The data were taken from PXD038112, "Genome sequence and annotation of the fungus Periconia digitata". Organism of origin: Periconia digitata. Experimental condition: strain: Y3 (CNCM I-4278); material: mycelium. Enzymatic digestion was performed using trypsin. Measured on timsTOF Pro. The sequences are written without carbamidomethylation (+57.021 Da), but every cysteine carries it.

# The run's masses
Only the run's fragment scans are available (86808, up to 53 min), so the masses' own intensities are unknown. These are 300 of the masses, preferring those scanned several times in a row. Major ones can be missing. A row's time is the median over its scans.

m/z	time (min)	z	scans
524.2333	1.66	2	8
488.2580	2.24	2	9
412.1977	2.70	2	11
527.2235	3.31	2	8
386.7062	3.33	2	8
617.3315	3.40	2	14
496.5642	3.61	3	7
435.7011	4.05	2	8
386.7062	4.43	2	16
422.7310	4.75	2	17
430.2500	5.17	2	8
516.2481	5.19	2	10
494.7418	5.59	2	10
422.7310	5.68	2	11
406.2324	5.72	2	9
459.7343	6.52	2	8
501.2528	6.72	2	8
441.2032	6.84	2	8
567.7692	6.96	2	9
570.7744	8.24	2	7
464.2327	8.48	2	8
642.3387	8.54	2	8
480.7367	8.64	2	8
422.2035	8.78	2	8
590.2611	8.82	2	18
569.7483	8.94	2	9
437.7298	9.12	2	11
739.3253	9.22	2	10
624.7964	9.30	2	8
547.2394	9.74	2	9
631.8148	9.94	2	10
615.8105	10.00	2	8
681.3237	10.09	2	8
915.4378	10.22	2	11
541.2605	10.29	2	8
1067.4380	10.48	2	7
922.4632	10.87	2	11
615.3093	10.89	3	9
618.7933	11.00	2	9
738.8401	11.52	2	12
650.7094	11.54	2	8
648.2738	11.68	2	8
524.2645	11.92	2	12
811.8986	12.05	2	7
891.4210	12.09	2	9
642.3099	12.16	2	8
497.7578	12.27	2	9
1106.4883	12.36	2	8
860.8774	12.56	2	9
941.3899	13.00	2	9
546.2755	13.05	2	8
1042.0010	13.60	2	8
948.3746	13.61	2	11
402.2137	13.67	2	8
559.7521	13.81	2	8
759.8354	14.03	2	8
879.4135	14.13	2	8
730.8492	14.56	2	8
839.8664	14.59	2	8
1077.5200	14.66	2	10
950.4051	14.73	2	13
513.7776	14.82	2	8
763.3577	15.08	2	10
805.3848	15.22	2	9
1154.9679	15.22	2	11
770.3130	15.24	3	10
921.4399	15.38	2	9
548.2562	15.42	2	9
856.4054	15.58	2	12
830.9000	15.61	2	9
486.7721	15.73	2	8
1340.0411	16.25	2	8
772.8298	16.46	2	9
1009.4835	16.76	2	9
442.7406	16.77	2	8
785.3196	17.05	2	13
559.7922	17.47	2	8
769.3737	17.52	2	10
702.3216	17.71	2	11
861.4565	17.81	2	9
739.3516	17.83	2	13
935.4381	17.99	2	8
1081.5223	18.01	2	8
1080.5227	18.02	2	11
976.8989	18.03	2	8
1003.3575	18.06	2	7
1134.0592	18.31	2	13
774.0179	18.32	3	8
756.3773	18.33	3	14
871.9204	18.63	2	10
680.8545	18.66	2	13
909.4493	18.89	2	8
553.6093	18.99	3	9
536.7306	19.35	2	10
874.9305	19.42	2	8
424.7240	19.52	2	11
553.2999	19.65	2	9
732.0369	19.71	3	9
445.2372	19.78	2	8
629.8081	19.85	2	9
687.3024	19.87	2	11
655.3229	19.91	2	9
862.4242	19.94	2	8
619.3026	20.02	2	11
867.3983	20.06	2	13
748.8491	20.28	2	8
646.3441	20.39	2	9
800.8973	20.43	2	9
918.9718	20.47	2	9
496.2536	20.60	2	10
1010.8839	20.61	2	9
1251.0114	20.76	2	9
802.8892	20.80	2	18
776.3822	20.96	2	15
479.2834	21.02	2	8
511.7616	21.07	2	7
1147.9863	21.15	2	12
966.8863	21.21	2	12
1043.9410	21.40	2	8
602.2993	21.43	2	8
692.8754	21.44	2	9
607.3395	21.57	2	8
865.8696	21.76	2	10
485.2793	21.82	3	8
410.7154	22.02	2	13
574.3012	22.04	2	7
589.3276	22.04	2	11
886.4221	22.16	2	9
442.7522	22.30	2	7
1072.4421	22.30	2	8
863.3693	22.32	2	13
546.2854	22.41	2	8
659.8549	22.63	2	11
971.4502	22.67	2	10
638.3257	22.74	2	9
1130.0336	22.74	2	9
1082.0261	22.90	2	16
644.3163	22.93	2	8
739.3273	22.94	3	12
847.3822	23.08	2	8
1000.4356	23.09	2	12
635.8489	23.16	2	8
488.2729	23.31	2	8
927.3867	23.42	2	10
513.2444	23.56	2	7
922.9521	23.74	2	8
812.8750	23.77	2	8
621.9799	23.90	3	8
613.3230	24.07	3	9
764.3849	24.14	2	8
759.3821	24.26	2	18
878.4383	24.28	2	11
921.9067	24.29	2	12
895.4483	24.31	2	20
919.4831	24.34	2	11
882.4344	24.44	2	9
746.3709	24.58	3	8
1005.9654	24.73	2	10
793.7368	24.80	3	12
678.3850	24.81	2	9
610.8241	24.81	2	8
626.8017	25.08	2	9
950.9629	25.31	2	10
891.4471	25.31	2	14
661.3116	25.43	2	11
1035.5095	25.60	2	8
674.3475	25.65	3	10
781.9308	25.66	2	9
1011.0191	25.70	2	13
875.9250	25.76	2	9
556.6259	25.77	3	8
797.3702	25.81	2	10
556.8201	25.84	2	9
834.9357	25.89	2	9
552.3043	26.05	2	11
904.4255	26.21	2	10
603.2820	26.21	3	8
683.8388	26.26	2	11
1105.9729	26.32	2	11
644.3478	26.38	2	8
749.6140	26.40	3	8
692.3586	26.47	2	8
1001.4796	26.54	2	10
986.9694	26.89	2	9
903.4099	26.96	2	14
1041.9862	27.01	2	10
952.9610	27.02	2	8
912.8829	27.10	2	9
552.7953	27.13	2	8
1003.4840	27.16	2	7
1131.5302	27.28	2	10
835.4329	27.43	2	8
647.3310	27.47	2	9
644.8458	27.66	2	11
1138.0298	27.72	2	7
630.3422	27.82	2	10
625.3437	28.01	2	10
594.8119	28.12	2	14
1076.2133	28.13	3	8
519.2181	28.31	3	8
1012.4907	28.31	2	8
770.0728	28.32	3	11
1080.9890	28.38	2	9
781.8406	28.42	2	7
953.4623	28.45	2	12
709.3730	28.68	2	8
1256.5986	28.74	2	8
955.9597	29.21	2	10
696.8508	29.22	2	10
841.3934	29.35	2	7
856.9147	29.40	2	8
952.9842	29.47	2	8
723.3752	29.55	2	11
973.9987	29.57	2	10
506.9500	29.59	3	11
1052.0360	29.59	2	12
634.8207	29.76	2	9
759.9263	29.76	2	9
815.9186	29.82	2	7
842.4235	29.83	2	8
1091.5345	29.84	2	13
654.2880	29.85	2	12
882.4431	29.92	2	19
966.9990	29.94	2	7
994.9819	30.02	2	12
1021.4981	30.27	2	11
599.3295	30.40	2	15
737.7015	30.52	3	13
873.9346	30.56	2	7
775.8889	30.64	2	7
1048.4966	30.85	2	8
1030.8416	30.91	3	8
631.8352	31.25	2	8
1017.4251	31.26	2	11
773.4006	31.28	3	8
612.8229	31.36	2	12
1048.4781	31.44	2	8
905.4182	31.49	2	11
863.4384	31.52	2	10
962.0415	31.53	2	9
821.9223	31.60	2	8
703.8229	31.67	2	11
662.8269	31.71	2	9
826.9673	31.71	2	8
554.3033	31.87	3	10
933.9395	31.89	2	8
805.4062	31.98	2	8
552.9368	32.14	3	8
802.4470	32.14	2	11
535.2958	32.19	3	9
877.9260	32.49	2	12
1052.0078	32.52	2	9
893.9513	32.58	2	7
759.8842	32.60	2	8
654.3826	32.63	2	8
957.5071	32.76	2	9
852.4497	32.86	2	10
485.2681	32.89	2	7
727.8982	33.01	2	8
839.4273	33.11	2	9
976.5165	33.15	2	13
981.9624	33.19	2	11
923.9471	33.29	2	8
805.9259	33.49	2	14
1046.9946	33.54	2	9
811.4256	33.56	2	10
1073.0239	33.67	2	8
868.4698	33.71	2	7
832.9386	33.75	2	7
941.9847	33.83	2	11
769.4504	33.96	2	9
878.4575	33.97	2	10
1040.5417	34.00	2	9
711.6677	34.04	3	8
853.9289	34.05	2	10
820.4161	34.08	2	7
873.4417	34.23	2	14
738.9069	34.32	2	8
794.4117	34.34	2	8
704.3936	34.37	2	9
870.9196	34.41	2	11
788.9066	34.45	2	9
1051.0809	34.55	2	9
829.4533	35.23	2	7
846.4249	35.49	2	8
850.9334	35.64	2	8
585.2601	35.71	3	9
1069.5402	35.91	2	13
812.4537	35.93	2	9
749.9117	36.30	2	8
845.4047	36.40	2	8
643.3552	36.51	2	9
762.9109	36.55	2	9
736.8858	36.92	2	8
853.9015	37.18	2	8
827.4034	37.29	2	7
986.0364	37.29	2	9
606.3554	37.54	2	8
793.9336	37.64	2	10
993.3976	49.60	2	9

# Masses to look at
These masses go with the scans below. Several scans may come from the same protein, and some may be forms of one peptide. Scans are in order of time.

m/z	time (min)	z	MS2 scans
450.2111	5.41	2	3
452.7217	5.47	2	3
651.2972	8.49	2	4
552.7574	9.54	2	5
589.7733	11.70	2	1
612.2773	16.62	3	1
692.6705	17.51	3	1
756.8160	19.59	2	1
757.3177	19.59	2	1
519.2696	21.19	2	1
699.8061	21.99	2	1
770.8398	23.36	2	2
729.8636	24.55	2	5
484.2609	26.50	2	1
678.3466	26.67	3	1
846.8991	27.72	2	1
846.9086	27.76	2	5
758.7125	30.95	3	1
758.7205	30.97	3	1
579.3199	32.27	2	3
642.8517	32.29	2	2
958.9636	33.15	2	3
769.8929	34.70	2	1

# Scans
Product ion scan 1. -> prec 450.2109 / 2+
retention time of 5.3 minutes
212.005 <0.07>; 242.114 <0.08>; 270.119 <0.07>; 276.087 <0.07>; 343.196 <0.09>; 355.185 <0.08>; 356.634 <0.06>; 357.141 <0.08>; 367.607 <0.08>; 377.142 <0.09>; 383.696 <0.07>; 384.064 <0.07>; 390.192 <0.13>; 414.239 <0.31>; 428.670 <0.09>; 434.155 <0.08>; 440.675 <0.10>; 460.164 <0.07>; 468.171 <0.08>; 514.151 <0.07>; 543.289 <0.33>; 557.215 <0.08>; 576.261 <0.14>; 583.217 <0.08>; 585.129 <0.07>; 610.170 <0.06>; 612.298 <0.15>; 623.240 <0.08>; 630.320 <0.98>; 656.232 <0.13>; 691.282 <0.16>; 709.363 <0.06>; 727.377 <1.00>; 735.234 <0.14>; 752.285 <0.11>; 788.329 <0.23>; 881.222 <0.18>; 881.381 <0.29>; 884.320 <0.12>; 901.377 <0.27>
Marked peaks: -
Best hit: none found

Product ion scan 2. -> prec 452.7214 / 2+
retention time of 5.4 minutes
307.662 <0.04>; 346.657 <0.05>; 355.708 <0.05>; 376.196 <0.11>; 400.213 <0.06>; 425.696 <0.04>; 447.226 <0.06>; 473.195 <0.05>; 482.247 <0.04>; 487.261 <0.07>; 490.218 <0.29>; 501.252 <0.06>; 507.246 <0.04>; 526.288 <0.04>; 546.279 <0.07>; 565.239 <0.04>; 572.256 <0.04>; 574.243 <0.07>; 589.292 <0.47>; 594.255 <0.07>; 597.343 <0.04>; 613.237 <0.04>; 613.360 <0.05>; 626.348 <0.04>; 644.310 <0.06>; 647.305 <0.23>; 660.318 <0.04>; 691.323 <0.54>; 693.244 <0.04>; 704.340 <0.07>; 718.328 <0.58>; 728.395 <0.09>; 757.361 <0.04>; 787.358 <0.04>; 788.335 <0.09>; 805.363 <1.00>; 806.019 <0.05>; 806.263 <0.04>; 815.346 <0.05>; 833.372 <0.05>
Marked peaks: y4 at 490.22; y5 +V at 589.29; y6 +E at 718.33; y7 +S at 805.36; y4-17 at 473.20; y7-18 at 787.36; y7-17 at 788.34
Best hit: VSEVDAER
Assignment confidence: 0.98
Protein: Ubiquitin carboxyl-terminal hydrolase (PDIGIT_LOCUS12295, A0A9W4URR0)

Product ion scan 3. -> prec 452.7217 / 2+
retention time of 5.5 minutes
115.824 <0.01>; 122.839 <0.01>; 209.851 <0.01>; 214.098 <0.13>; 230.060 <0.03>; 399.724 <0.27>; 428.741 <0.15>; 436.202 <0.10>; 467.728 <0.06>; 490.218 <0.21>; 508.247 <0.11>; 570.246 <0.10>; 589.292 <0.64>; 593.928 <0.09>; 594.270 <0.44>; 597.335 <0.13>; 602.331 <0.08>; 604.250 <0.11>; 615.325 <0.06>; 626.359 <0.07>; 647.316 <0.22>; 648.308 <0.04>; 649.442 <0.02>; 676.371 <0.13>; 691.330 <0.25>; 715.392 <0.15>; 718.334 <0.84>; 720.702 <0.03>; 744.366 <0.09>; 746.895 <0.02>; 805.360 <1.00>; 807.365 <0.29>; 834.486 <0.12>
Same precursor as scan 2 and at about the same time. Shared peaks include that scan's y4, y5, y6 and y7.
Marked peaks: y4 at 490.22; y5 +V at 589.29; y6 +E at 718.33; y7 +S at 805.36
Best hit: VSEVDAER
Assignment confidence: 0.95
Protein: Ubiquitin carboxyl-terminal hydrolase (PDIGIT_LOCUS12295, A0A9W4URR0)

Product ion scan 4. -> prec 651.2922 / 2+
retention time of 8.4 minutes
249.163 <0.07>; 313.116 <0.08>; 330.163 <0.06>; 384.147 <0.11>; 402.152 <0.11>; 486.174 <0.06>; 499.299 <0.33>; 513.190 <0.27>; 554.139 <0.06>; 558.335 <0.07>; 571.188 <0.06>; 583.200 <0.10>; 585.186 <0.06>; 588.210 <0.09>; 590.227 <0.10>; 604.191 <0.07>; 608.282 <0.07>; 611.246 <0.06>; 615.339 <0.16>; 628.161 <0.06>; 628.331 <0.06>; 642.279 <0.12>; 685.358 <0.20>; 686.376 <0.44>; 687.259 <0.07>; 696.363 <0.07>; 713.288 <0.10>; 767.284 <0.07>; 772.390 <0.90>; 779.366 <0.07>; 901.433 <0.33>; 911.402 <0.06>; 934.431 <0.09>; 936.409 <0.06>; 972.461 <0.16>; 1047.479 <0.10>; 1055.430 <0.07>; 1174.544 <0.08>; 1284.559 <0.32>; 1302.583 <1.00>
Marked peaks: y5 at 558.34; y6 +G at 615.34; y7 +A at 686.38; b7 at 687.26
Best hit: AGEENDAGPNVTK
Assignment confidence: 0.90
Protein: Ubiquitin carboxyl-terminal hydrolase (PDIGIT_LOCUS12295, A0A9W4URR0)
Likely also present: ESNAESGEPINR (2+, m/z 651.79): y4 at 499.30; y6 at 685.36; y7 at 772.39; y8 at 901.43

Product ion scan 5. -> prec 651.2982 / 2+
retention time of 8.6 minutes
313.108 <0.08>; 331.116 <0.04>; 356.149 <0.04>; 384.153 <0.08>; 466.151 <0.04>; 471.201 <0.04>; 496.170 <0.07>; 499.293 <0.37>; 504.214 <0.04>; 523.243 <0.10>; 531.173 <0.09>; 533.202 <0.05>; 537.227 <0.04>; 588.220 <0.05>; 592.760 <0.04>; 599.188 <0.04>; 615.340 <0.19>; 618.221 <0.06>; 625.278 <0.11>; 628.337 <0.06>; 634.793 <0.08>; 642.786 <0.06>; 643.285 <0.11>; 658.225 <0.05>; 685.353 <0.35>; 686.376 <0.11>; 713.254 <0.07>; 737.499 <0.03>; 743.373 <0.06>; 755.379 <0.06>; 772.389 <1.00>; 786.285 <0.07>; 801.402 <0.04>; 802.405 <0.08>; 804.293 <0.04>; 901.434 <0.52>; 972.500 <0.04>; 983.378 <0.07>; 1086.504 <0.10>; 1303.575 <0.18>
Marked peaks: y6 at 615.34; y7 +A at 686.38; y8 +D at 801.40; b6-17 at 599.19; p-17(2+) at 642.79
Best hit: AGEENDAGPNVTK
Assignment confidence: 0.90
Protein: Ubiquitin carboxyl-terminal hydrolase (PDIGIT_LOCUS12295, A0A9W4URR0)

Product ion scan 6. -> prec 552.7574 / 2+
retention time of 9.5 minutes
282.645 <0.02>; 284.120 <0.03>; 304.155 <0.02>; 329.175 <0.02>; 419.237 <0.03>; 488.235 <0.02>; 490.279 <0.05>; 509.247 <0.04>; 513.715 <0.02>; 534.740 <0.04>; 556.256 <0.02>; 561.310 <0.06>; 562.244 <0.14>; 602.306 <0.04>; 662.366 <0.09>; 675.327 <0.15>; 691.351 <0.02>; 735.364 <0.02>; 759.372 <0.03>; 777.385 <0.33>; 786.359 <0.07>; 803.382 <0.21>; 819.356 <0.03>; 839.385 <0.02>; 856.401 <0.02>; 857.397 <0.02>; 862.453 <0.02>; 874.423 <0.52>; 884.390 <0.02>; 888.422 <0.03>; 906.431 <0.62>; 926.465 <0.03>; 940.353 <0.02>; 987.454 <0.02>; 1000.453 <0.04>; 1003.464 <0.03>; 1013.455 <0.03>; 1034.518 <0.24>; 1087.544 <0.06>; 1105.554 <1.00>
Marked peaks: y4 at 562.24; y5 +I at 675.33; y6 +Q at 803.38; y7 +A at 874.42; y8 +E at 1003.46; y6-17 at 786.36; y7-17 at 857.40; b3-18 at 284.12
Best hit: TEAQIEEER
Assignment confidence: 0.99
Protein: Ubiquitin carboxyl-terminal hydrolase (PDIGIT_LOCUS12295, A0A9W4URR0)
Likely also present: AKEDTAAIMR (2+, m/z 553.28): y4 at 490.28; y6 at 662.37; y7 at 777.39; y8 at 906.43; y9 at 1034.52

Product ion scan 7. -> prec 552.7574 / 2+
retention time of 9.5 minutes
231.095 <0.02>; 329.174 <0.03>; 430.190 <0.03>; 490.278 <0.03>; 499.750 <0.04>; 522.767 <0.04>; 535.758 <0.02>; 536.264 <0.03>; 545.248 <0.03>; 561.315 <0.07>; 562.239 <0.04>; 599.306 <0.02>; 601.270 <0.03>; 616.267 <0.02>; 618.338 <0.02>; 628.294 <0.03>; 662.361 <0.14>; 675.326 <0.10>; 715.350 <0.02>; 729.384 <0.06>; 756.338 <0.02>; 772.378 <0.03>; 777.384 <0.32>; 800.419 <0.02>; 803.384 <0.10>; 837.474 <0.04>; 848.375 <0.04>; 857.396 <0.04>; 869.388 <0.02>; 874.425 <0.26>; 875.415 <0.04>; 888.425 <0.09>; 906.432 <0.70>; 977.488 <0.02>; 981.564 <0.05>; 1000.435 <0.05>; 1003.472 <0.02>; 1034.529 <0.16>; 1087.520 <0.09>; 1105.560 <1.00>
The same precursor as scan 6 and at about the same time. Shared peaks include scan 6's y4, y5, y6, y7 and y8.
Marked peaks: y4 at 562.24; y5 +I at 675.33; y6 +Q at 803.38; y7 +A at 874.43; y8 +E at 1003.47; b2 +TE at 231.10; b4 +AQ at 430.19; y7-17 at 857.40
Best hit: TEAQIEEER
Assignment confidence: 0.99
Protein: Ubiquitin carboxyl-terminal hydrolase (PDIGIT_LOCUS12295, A0A9W4URR0)
Likely also present: AKEDTAAIMR (2+, m/z 553.28): y4 at 490.28; y5 at 561.32; y6 at 662.36; y7 at 777.38; y8 at 906.43; y9 at 1034.53

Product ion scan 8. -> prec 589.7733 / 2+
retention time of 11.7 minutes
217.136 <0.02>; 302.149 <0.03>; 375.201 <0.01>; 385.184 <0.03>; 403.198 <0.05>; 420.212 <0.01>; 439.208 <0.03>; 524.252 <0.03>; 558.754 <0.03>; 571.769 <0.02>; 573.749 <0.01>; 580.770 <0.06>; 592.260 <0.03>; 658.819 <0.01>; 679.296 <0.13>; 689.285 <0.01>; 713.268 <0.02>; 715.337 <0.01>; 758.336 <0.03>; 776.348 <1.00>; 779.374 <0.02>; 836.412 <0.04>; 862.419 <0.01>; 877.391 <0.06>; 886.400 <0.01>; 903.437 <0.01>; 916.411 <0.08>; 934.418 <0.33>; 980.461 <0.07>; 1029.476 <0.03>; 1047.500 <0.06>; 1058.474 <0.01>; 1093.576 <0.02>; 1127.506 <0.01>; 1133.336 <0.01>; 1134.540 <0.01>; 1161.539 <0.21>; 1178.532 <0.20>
Marked peaks: y4 at 420.21; y6 +GD at 592.26; y7 +S at 679.30; y8 +P at 776.35; y9 +T at 877.39; y9(2+) at 439.21; y10 +G at 934.42; y11 +L at 1047.50; y11(2+) at 524.25; b3 +MLG at 302.15; b4 +T at 403.20; y8-18 at 758.34; y10-18 at 916.41; y11-18 at 1029.48; b4-18 at 385.18; a2 at 217.14; a4 at 375.20; p-18(2+) at 580.77; p at 1178.53
Best hit: MLGTPSGDSASR
Assignment confidence: 0.99
Protein: Ubiquitin carboxyl-terminal hydrolase (PDIGIT_LOCUS12295, A0A9W4URR0)

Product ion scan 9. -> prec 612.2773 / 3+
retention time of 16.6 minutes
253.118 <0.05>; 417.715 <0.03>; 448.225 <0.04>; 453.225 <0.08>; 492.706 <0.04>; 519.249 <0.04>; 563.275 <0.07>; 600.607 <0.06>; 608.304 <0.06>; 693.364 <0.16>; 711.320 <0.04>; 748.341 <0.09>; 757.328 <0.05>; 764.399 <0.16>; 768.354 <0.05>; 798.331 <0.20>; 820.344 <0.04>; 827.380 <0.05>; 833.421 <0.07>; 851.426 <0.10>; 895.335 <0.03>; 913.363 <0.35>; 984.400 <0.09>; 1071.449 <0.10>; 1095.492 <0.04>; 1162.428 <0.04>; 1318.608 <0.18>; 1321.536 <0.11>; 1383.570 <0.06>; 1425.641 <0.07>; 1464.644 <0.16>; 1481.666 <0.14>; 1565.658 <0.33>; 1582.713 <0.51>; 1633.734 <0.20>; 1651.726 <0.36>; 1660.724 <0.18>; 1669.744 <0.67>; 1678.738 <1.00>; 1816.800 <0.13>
Marked peaks: y2 +SF at 253.12; y7 at 798.33; y8 +D at 913.36; y9 +A at 984.40; y9(2+) at 492.71; y15 at 1565.66; y16 +I at 1678.74; b7 at 693.36; b8 +A at 764.40; b9 +S at 851.43; b11(2+) +AD at 519.25; b14 +SGH at 1318.61; b15 +Y at 1481.67; b16 +T at 1582.71; b17 +S at 1669.74; y16-18 at 1660.72; b9-18 at 833.42; b10-17(2+) at 453.23; b15-17 at 1464.64; b17-18 at 1651.73
Best hit: GVITHQGASADSGHYTSF
Assignment confidence: 0.99
Protein: Ubiquitin carboxyl-terminal hydrolase (PDIGIT_LOCUS12295, A0A9W4URR0)

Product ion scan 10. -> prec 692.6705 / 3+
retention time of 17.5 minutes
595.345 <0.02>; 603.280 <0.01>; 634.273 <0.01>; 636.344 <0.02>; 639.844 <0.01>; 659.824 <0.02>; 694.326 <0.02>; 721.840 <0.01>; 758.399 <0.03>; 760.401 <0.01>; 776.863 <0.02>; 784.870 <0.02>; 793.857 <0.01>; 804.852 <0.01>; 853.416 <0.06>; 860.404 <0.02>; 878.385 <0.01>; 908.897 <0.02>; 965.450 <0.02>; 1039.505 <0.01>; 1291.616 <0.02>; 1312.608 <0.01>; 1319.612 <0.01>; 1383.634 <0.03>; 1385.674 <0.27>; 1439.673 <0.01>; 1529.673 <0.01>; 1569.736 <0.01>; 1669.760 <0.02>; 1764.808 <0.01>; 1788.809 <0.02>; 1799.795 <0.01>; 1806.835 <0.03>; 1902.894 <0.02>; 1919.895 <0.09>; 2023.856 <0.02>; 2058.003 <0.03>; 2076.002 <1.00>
Against scan 9, this peptide measures about 241.18 Da heavier. Recurring here: that scan's b17. Shifted by that mass: that scan's y7 to 1039.51 (y9 here), y15 to 1806.84 (y17 here), y16 to 1919.90 (y18 here).
Marked peaks: y5 at 595.35; y6 +Y at 758.40; y9 +SGH at 1039.51; y12 +SAD at 1312.61; y13 +A at 1383.63; y15(2+) +QG at 784.87; y16(2+) +H at 853.42; y17 +T at 1806.84; y18 +I at 1919.90; b6 at 636.34; b17 at 1669.76; b18(2+) +F at 908.90; b19(2+) +I at 965.45; y17-18 at 1788.81; y18-17 at 1902.89; b18-17 at 1799.80; p at 2076.00
Best hit: GVITHQGASADSGHYTSFIK
Assignment confidence: 0.99
Protein: Ubiquitin carboxyl-terminal hydrolase (PDIGIT_LOCUS12295, A0A9W4URR0)

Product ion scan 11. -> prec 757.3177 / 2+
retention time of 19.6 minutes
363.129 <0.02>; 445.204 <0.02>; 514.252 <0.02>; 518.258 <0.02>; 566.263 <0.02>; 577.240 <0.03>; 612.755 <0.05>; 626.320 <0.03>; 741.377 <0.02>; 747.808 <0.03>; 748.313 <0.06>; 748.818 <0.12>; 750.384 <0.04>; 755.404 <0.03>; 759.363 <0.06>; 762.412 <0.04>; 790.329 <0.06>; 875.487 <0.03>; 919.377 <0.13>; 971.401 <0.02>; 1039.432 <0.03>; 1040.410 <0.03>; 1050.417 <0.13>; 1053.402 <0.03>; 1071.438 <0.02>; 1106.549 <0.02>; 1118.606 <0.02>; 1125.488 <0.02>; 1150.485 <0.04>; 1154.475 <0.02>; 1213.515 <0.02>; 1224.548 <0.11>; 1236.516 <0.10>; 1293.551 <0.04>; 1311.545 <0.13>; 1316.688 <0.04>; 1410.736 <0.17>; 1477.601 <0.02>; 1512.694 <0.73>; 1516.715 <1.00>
Marked peaks: y7 at 790.33; y8 +E at 919.38; y9 +M at 1050.42; y11 +SV at 1236.52; b4-18 at 445.20; p-18(2+) at 747.81; p-17(2+) at 748.31; p-17(2+) M+1 at 748.82
Best hit: FESVMECDEPAAK picked at isotope +1
Assignment confidence: 0.85
Protein: Ubiquitin carboxyl-terminal hydrolase (PDIGIT_LOCUS12295, A0A9W4URR0)

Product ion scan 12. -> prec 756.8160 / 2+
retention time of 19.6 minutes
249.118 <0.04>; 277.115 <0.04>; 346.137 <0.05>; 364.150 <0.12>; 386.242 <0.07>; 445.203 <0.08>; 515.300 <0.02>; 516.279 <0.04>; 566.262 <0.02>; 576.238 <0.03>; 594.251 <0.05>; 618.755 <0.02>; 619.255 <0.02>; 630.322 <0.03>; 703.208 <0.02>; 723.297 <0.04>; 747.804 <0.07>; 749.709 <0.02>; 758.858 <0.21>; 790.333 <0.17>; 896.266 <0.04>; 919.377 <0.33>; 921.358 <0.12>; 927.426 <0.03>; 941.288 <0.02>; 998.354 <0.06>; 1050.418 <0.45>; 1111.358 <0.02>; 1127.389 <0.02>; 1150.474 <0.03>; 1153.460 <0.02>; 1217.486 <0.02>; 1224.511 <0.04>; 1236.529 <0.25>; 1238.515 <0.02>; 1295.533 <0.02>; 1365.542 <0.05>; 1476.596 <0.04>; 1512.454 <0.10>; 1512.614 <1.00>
Marked peaks: y4 at 386.24; y7 +CDE at 790.33; y8 +E at 919.38; y9 +M at 1050.42; y11 +SV at 1236.53; y11(2+) at 618.76; y12 +E at 1365.54; b2 +FE at 277.12; b3 +S at 364.15; b5 +VM at 594.25; b6 +E at 723.30; b8 +CD at 998.35; b9 +E at 1127.39; b3-18 at 346.14; b4-18 at 445.20; b5-18 at 576.24; a2 at 249.12; a5 at 566.26; p-18(2+) at 747.80; y11(2+) M+1 at 619.26
Best hit: FESVMECDEPAAK
Assignment confidence: 0.99
Protein: Ubiquitin carboxyl-terminal hydrolase (PDIGIT_LOCUS12295, A0A9W4URR0)

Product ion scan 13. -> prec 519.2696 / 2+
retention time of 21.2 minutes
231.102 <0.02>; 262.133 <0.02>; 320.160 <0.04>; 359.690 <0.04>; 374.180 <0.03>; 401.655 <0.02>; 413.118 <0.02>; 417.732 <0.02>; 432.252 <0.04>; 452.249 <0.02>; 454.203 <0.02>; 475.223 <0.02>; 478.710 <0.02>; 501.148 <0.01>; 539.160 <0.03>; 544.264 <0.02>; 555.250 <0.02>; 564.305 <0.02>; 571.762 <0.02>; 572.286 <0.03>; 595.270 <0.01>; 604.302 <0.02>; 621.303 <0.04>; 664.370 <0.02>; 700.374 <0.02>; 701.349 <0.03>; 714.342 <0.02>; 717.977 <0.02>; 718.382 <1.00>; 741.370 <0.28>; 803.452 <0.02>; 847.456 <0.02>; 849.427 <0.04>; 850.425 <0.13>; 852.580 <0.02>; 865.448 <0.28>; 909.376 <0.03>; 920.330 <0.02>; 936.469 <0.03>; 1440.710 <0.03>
Marked peaks: y6 at 718.38; y7 +F at 865.45; b3 +TAF at 320.16; y5-17 at 604.30; y6-17 at 701.35; internal-PQFAQ at 572.29
Best hit: TAFPQFAQK
Assignment confidence: 0.40
Protein: Ubiquitin carboxyl-terminal hydrolase (PDIGIT_LOCUS12295, A0A9W4URR0), if the peptide is right

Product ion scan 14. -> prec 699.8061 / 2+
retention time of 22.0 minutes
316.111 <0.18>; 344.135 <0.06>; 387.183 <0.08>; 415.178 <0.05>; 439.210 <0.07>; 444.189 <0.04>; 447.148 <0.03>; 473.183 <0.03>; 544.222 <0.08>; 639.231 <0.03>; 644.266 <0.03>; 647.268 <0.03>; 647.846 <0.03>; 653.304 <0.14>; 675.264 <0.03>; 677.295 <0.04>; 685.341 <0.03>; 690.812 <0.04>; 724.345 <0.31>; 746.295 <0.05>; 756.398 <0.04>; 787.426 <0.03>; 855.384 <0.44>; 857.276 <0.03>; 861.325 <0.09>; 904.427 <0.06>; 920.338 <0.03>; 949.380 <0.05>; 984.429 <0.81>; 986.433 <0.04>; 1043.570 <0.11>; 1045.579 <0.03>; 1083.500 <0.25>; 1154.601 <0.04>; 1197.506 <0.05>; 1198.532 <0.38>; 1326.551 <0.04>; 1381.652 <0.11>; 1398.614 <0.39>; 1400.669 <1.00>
Marked peaks: y3 +EYK at 439.21; y5 +DV at 653.30; y6 +A at 724.35; y7 +M at 855.38; y8 +E at 984.43; y9 +V at 1083.50; y10 +D at 1198.53; b3 +AED at 316.11; b4 +V at 415.18; b5 +E at 544.22; b6 +M at 675.26; b7 +A at 746.30; b8 +D at 861.33; a4 at 387.18; a6 at 647.27; p-18(2+) at 690.81; internal-EMAD at 447.15; internal-EDVE at 473.18
Best hit: AEDVEMADVEYK
Assignment confidence: 0.99
Protein: Ubiquitin carboxyl-terminal hydrolase (PDIGIT_LOCUS12295, A0A9W4URR0)

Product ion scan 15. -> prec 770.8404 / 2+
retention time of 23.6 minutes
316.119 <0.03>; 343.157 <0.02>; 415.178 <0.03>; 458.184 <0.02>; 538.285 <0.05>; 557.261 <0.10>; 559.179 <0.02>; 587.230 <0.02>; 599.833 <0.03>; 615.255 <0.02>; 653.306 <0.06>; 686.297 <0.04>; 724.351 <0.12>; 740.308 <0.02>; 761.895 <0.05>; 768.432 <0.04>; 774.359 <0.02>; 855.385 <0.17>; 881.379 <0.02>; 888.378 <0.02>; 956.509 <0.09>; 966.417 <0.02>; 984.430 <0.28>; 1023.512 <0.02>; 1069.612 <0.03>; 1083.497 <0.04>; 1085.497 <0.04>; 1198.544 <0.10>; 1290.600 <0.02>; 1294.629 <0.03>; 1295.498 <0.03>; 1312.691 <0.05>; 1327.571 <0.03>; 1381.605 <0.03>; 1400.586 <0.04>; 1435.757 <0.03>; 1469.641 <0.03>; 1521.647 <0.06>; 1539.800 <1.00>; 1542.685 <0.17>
Against scan 14, this peptide measures about 142.07 Da heavier. Shared peaks include scan 14's y5, y6, y7, y8, y9 and y10. Shifted by that mass: scan 14's b3 to 458.18 (b5 here), b5 to 686.30 (b7 here), b7 to 888.38 (b9 here).
Marked peaks: y4 at 538.29; y5 +D at 653.31; y6 +A at 724.35; y7 +M at 855.39; y8 +E at 984.43; y9 +V at 1083.50; y10 +D at 1198.54; y11 +E at 1327.57; y13 +AA at 1469.64; b4 at 343.16; b5 +D at 458.18; b6 +V at 557.26; b7 +E at 686.30; b9 +MA at 888.38; y8-18 at 966.42; y12-17 at 1381.61; internal-AEDV at 415.18
Best hit: AAAEDVEMADVEYK
Assignment confidence: 0.99
Protein: Ubiquitin carboxyl-terminal hydrolase (PDIGIT_LOCUS12295, A0A9W4URR0)

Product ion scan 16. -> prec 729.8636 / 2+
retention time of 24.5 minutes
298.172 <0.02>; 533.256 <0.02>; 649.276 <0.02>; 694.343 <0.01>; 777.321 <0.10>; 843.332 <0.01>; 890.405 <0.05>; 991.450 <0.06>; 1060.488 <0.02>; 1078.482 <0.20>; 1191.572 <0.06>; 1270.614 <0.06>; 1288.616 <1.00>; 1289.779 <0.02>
Marked peaks: y5 at 533.26; y7 +ED at 777.32; y8 +I at 890.41; y9 +T at 991.45; y10 +S at 1078.48; y11 +L at 1191.57; y12 +P at 1288.62; y13(2+) +V at 694.34; y12-18 at 1270.61; internal-PLS at 298.17
Best hit: AVPLSTIEDEDAAK
Assignment confidence: 0.99
Protein: Ubiquitin carboxyl-terminal hydrolase (PDIGIT_LOCUS12295, A0A9W4URR0)

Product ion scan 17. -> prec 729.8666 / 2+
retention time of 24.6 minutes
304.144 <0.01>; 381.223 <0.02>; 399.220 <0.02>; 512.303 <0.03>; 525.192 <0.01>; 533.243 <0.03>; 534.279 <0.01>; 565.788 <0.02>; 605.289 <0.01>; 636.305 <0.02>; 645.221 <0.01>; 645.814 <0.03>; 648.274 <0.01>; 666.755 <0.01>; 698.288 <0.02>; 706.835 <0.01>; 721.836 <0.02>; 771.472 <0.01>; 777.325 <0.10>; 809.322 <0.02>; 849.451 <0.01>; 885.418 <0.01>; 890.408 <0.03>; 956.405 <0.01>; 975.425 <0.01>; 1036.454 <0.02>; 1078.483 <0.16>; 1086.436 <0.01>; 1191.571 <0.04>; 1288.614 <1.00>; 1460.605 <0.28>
Same precursor as scan 16 and at about the same time. Shared peaks include scan 16's y7, y8, y10, y11 and y12.
Marked peaks: y6 at 648.27; y7 +E at 777.33; y8 +I at 890.41; y10 +ST at 1078.48; y11 +L at 1191.57; y12 +P at 1288.61; y12-17(2+) at 636.31; internal-PLST at 399.22; internal-PLSTI at 512.30
Best hit: AVPLSTIEDEDAAK
Assignment confidence: 0.90
Protein: Ubiquitin carboxyl-terminal hydrolase (PDIGIT_LOCUS12295, A0A9W4URR0)

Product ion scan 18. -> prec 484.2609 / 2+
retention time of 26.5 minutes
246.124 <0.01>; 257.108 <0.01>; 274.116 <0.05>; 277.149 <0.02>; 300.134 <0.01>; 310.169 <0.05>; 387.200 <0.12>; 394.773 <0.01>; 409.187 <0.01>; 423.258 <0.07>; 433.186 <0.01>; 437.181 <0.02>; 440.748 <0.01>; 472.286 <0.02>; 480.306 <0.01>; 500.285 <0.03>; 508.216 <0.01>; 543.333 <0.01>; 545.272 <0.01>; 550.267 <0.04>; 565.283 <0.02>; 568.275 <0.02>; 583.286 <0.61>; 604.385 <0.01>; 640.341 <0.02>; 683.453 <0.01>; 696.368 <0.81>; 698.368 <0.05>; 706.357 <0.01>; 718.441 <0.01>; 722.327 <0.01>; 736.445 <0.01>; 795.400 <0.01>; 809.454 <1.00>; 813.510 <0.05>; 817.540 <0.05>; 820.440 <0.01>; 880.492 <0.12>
Marked peaks: y3 +LYK at 423.26; y4 +C at 583.29; y5 +I at 696.37; y6 +L at 809.45; y7 +A at 880.49; y7(2+) at 440.75; b5 at 545.27; b6-18 at 640.34; internal-CLY at 437.18; internal-LICL at 500.29; internal-ICLY at 550.27
Best hit: SALICLYK
Assignment confidence: 0.99
Protein: Ubiquitin carboxyl-terminal hydrolase (PDIGIT_LOCUS12295, A0A9W4URR0)

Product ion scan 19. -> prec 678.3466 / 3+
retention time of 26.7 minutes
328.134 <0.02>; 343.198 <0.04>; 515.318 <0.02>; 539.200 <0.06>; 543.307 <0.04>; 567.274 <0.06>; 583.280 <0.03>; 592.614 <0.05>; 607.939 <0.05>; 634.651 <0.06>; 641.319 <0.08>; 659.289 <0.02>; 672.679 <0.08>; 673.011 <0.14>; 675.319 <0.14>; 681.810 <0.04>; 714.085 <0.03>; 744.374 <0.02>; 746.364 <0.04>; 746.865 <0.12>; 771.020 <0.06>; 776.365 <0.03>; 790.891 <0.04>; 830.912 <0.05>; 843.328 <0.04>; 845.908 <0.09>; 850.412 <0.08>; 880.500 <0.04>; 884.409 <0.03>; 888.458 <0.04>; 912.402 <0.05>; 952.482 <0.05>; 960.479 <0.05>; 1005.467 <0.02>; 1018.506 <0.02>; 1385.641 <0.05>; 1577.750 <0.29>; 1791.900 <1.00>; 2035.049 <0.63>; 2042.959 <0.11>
Marked peaks: y4 at 583.28; y7 +ALI at 880.50; y15 at 1577.75; y17 +TL at 1791.90; y18(2+) +Q at 960.48; b3 +IQT at 343.20; b5 +LS at 543.31; a5 at 515.32; p-17(3+) at 672.68; p-17(3+) M+1 at 673.01
Best hit: IQTLSGGGQSHSALICLYK
Assignment confidence: 0.75
Protein: Ubiquitin carboxyl-terminal hydrolase (PDIGIT_LOCUS12295, A0A9W4URR0), if the peptide is right

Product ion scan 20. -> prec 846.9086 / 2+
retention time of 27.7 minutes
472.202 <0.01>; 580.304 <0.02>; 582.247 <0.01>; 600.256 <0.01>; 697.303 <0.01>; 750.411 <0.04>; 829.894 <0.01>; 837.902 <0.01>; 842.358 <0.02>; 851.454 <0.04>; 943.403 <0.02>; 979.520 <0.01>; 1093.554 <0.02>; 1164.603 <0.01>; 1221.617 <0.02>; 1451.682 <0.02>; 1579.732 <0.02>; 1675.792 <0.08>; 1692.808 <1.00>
Marked peaks: y4 at 580.30; y6 +GL at 750.41; y7 +T at 851.45; y8 +Q at 979.52; y9 +N at 1093.55; y10 +A at 1164.60; y11 +G at 1221.62; y13 +DD at 1451.68; y15 +GA at 1579.73; b5 at 472.20; b7 +GA at 600.26; b9 +NQ at 842.36; b10 +T at 943.40; b7-18 at 582.25; p-18(2+) at 837.90; p at 1692.81
Best hit: LGADDGANQTGLYELR
Assignment confidence: 0.99
Protein: Ubiquitin carboxyl-terminal hydrolase (PDIGIT_LOCUS12295, A0A9W4URR0)

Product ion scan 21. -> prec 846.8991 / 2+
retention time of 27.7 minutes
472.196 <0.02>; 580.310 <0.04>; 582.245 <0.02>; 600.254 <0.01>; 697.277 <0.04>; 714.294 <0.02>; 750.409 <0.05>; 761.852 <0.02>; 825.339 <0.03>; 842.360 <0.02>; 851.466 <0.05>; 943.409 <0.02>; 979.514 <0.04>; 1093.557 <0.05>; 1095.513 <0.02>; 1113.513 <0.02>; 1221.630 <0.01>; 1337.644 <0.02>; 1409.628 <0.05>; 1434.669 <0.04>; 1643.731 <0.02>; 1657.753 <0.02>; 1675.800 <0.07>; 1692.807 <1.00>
The same precursor as scan 20 and at about the same time. Shared peaks include scan 20's b9, b10, y4, y6, y7, y8, y9 and y11.
Marked peaks: y4 at 580.31; y6 +GL at 750.41; y7 +T at 851.47; y8 +Q at 979.51; y9 +N at 1093.56; y11 +GA at 1221.63; y14(2+) +ADD at 761.85; b5 at 472.20; b7 +GA at 600.25; b8 +N at 714.29; b9 +Q at 842.36; b10 +T at 943.41; b12 +GL at 1113.51; y13-17 at 1434.67; b7-18 at 582.25; b8-17 at 697.28; b9-17 at 825.34; b12-18 at 1095.51; p at 1692.81
Best hit: LGADDGANQTGLYELR
Assignment confidence: 0.90
Protein: Ubiquitin carboxyl-terminal hydrolase (PDIGIT_LOCUS12295, A0A9W4URR0)

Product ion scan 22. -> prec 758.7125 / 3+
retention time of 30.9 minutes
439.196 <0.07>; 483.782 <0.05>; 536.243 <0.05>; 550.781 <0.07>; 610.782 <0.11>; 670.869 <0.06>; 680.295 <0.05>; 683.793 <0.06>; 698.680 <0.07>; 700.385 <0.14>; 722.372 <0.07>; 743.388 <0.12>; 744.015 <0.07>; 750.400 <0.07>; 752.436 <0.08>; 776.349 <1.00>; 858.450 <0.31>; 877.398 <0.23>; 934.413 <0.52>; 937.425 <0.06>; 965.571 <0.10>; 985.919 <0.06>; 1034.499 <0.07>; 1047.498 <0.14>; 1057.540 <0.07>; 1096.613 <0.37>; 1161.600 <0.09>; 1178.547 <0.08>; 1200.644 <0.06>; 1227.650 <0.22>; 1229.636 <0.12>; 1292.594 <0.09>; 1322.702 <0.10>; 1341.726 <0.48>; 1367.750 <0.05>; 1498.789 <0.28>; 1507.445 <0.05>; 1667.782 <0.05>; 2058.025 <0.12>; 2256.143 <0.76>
Relative to scan 8, the neutral mass is about 1095.58 Da heavier. Recurring here: that scan's y8, y9, y10 and y11. Moved by the same mass: scan 8's b4 to 1498.79 (b14 here).
Marked peaks: y8 at 776.35; y9 +T at 877.40; y9(2+) at 439.20; y10 +G at 934.41; y11 +L at 1047.50; y12 +M at 1178.55; b9 at 965.57; b10 +M at 1096.61; b11 +M at 1227.65; b12(2+) +L at 670.87; b14 +GT at 1498.79
Best hit: LGLKPNQTLMMLGTPSGDSASR
Assignment confidence: 0.90
Protein: Ubiquitin carboxyl-terminal hydrolase (PDIGIT_LOCUS12295, A0A9W4URR0)

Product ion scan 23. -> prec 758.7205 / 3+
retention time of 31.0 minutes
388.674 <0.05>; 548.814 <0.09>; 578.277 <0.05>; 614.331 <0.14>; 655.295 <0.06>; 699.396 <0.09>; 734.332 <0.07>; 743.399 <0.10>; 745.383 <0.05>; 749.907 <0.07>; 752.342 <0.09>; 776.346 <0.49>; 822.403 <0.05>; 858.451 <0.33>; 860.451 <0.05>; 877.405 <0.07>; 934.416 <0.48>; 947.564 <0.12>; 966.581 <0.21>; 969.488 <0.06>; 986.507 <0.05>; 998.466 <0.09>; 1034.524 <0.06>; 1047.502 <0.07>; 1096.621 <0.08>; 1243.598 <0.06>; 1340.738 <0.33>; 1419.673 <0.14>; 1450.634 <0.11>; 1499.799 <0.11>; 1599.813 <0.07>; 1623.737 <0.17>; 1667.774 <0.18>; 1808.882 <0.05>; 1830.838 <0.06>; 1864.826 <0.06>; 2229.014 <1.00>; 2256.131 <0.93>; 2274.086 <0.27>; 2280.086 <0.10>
The same precursor as scan 22 and at about the same time. Shared peaks include scan 22's b10, y8, y9, y10 and y11.
Marked peaks: y8 at 776.35; y8(2+) at 388.67; y9 +T at 877.41; y10 +G at 934.42; y11 +L at 1047.50; y13(2+) +MM at 655.30; b10 at 1096.62; b10(2+) at 548.81; b11(2+) +M at 614.33; b12 +L at 1340.74; b13(2+) +G at 699.40; b14(2+) +T at 749.91; b9-18 at 947.56
Best hit: LGLKPNQTLMMLGTPSGDSASR
Assignment confidence: 0.90
Protein: Ubiquitin carboxyl-terminal hydrolase (PDIGIT_LOCUS12295, A0A9W4URR0)

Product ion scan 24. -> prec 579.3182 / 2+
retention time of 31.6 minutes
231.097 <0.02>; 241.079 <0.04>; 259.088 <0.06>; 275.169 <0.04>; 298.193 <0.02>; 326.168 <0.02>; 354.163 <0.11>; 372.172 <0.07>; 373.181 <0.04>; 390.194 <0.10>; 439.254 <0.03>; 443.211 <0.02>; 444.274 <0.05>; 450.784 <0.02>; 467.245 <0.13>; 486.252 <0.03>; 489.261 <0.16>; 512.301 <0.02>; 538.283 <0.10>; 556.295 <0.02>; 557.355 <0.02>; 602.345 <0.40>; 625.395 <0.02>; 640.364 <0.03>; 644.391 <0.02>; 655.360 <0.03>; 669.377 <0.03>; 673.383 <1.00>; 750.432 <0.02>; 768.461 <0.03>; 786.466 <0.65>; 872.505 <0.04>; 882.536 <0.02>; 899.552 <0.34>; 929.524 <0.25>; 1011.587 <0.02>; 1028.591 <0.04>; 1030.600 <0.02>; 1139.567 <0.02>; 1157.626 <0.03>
Marked peaks: y2 +QK at 275.17; y3 +D at 390.19; y4 +V at 489.26; y5 +L at 602.35; y6 +A at 673.38; y7 +L at 786.47; y8 +L at 899.55; y9 +E at 1028.59; b2 +EE at 259.09; b3 +L at 372.17; b5 +LA at 556.30; b6 +L at 669.38; y7-18 at 768.46; y8-17 at 882.54; b2-18 at 241.08; b3-18 at 354.16; b4-18 at 467.25; b5-18 at 538.28; b7-18 at 750.43; a2 at 231.10; p at 1157.63
Best hit: EELLALVDQK
Assignment confidence: 0.99
Protein: Ubiquitin carboxyl-terminal hydrolase (PDIGIT_LOCUS12295, A0A9W4URR0)

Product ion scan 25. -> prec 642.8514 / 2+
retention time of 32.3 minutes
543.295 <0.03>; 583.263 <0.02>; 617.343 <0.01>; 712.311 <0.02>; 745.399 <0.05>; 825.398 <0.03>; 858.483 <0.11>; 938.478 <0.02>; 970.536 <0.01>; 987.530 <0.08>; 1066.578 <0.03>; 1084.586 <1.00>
Marked peaks: y5 at 617.34; y6 +Q at 745.40; y7 +L at 858.48; y8 +E at 987.53; y9 +P at 1084.59; internal-PELQD at 583.26; internal-PELQDE at 712.31
Best hit: SIPELQDELLK
Assignment confidence: 0.99
Protein: Ubiquitin carboxyl-terminal hydrolase (PDIGIT_LOCUS12295, A0A9W4URR0)

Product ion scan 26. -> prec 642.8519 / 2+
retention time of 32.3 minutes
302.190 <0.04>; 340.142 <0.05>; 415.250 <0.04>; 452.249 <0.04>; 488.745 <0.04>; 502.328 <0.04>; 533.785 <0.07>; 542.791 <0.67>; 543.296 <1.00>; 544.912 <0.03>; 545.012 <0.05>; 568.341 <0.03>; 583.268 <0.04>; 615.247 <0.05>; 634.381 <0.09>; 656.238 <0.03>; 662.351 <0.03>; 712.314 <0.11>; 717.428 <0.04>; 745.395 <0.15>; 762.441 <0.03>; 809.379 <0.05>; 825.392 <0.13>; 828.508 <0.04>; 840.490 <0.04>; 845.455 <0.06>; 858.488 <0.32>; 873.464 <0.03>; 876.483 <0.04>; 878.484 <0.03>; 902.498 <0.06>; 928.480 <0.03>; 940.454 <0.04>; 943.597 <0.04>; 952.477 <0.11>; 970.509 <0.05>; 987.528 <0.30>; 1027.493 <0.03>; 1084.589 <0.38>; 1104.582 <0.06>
The same precursor as scan 25 and at about the same time. Recurring here: scan 25's y6, y7, y8 and y9.
Marked peaks: y4 at 502.33; y6 +QD at 745.40; y7 +L at 858.49; y8 +E at 987.53; y9 +P at 1084.59; y9(2+) at 542.79; y7-18 at 840.49; y8-17 at 970.51; y9-18(2+) at 533.79; internal-PELQD at 583.27; internal-PELQDE at 712.31
Best hit: SIPELQDELLK
Assignment confidence: 0.99
Protein: Ubiquitin carboxyl-terminal hydrolase (PDIGIT_LOCUS12295, A0A9W4URR0)

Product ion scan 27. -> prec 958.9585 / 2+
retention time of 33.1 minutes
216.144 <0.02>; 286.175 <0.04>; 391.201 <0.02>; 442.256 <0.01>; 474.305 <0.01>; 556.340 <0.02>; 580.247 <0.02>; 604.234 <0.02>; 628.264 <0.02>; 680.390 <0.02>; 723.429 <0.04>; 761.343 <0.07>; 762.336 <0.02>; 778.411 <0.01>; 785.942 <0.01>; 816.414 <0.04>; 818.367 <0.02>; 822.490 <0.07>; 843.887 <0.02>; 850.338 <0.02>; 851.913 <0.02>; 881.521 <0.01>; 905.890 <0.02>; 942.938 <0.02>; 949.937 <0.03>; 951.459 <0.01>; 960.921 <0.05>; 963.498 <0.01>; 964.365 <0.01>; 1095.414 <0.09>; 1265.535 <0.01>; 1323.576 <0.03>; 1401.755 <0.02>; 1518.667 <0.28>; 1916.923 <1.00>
Marked peaks: -
Best hit: no reliable match

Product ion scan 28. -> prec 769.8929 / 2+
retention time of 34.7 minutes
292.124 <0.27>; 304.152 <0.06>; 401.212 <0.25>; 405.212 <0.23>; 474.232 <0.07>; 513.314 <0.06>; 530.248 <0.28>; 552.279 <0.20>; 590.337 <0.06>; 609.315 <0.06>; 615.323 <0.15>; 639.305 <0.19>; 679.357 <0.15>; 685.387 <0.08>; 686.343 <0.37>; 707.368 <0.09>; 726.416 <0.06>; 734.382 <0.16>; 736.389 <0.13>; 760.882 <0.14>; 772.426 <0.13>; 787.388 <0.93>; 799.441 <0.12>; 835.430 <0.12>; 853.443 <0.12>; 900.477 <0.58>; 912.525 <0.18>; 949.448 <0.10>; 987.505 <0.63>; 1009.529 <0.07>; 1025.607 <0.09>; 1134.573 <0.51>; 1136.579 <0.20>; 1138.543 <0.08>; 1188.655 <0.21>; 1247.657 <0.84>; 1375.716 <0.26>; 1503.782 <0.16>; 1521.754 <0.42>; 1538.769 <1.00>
Marked peaks: y3 +PER at 401.21; y6 +GVE at 686.34; y7 +T at 787.39; y8 +L at 900.48; y9 +S at 987.51; y10 +F at 1134.57; y11 +L at 1247.66; y12 +Q at 1375.72; b2 +YQ at 292.12; b3 +L at 405.21; b4 +F at 552.28; b5 +S at 639.31; b7 +LT at 853.44; b9 +GV at 1009.53; y11-18(2+) at 615.32; y12-18(2+) at 679.36; b6-18 at 734.38; b7-18 at 835.43; p-18(2+) at 760.88; p at 1538.77
Best hit: YQLFSLTGVEPER
Assignment confidence: 0.99
Protein: Ubiquitin carboxyl-terminal hydrolase (PDIGIT_LOCUS12295, A0A9W4URR0)

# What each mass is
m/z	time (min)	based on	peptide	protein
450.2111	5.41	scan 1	unknown	-
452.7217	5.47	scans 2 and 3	VSEVDAER	Ubiquitin carboxyl-terminal hydrolase (A0A9W4URR0)
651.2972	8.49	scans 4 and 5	AGEENDAGPNVTK	Ubiquitin carboxyl-terminal hydrolase (A0A9W4URR0)
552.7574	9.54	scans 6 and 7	TEAQIEEER	Ubiquitin carboxyl-terminal hydrolase (A0A9W4URR0)
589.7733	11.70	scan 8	MLGTPSGDSASR	Ubiquitin carboxyl-terminal hydrolase (A0A9W4URR0)
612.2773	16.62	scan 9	GVITHQGASADSGHYTSF	Ubiquitin carboxyl-terminal hydrolase (A0A9W4URR0)
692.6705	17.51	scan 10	GVITHQGASADSGHYTSFIK	Ubiquitin carboxyl-terminal hydrolase (A0A9W4URR0)
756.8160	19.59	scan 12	FESVMECDEPAAK	Ubiquitin carboxyl-terminal hydrolase (A0A9W4URR0)
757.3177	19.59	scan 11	FESVMECDEPAAK picked at isotope +1	Ubiquitin carboxyl-terminal hydrolase (A0A9W4URR0)
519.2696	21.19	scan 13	TAFPQFAQK (only a guess)	Ubiquitin carboxyl-terminal hydrolase (A0A9W4URR0), if the peptide is right
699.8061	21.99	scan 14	AEDVEMADVEYK	Ubiquitin carboxyl-terminal hydrolase (A0A9W4URR0)
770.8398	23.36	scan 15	AAAEDVEMADVEYK	Ubiquitin carboxyl-terminal hydrolase (A0A9W4URR0)
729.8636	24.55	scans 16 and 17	AVPLSTIEDEDAAK	Ubiquitin carboxyl-terminal hydrolase (A0A9W4URR0)
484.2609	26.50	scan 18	SALICLYK	Ubiquitin carboxyl-terminal hydrolase (A0A9W4URR0)
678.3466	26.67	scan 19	IQTLSGGGQSHSALICLYK (uncertain)	Ubiquitin carboxyl-terminal hydrolase (A0A9W4URR0), if the peptide is right
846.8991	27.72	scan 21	LGADDGANQTGLYELR	Ubiquitin carboxyl-terminal hydrolase (A0A9W4URR0)
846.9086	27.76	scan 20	LGADDGANQTGLYELR	Ubiquitin carboxyl-terminal hydrolase (A0A9W4URR0)
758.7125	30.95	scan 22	LGLKPNQTLMMLGTPSGDSASR	Ubiquitin carboxyl-terminal hydrolase (A0A9W4URR0)
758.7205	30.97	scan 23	LGLKPNQTLMMLGTPSGDSASR	Ubiquitin carboxyl-terminal hydrolase (A0A9W4URR0)
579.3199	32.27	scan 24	EELLALVDQK	Ubiquitin carboxyl-terminal hydrolase (A0A9W4URR0)
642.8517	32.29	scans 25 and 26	SIPELQDELLK	Ubiquitin carboxyl-terminal hydrolase (A0A9W4URR0)
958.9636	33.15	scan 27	unknown	-
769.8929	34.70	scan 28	YQLFSLTGVEPER	Ubiquitin carboxyl-terminal hydrolase (A0A9W4URR0)

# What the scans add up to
- Scans 2, 3, 4, 5, 6, 7, 8, 9, 10, 11, 12, 14, 15, 16, 17, 18, 20, 21, 22, 23, 24, 25, 26 and 28: 16 peptides of Ubiquitin carboxyl-terminal hydrolase (PDIGIT_LOCUS12295, A0A9W4URR0). These scans cover residues 30-42, 61-82, 130-140, 261-273, 410-422, 439-461, 470-515, 542-549 and 561-582 of its 584 residues. Scans 13 and 19 may belong here too.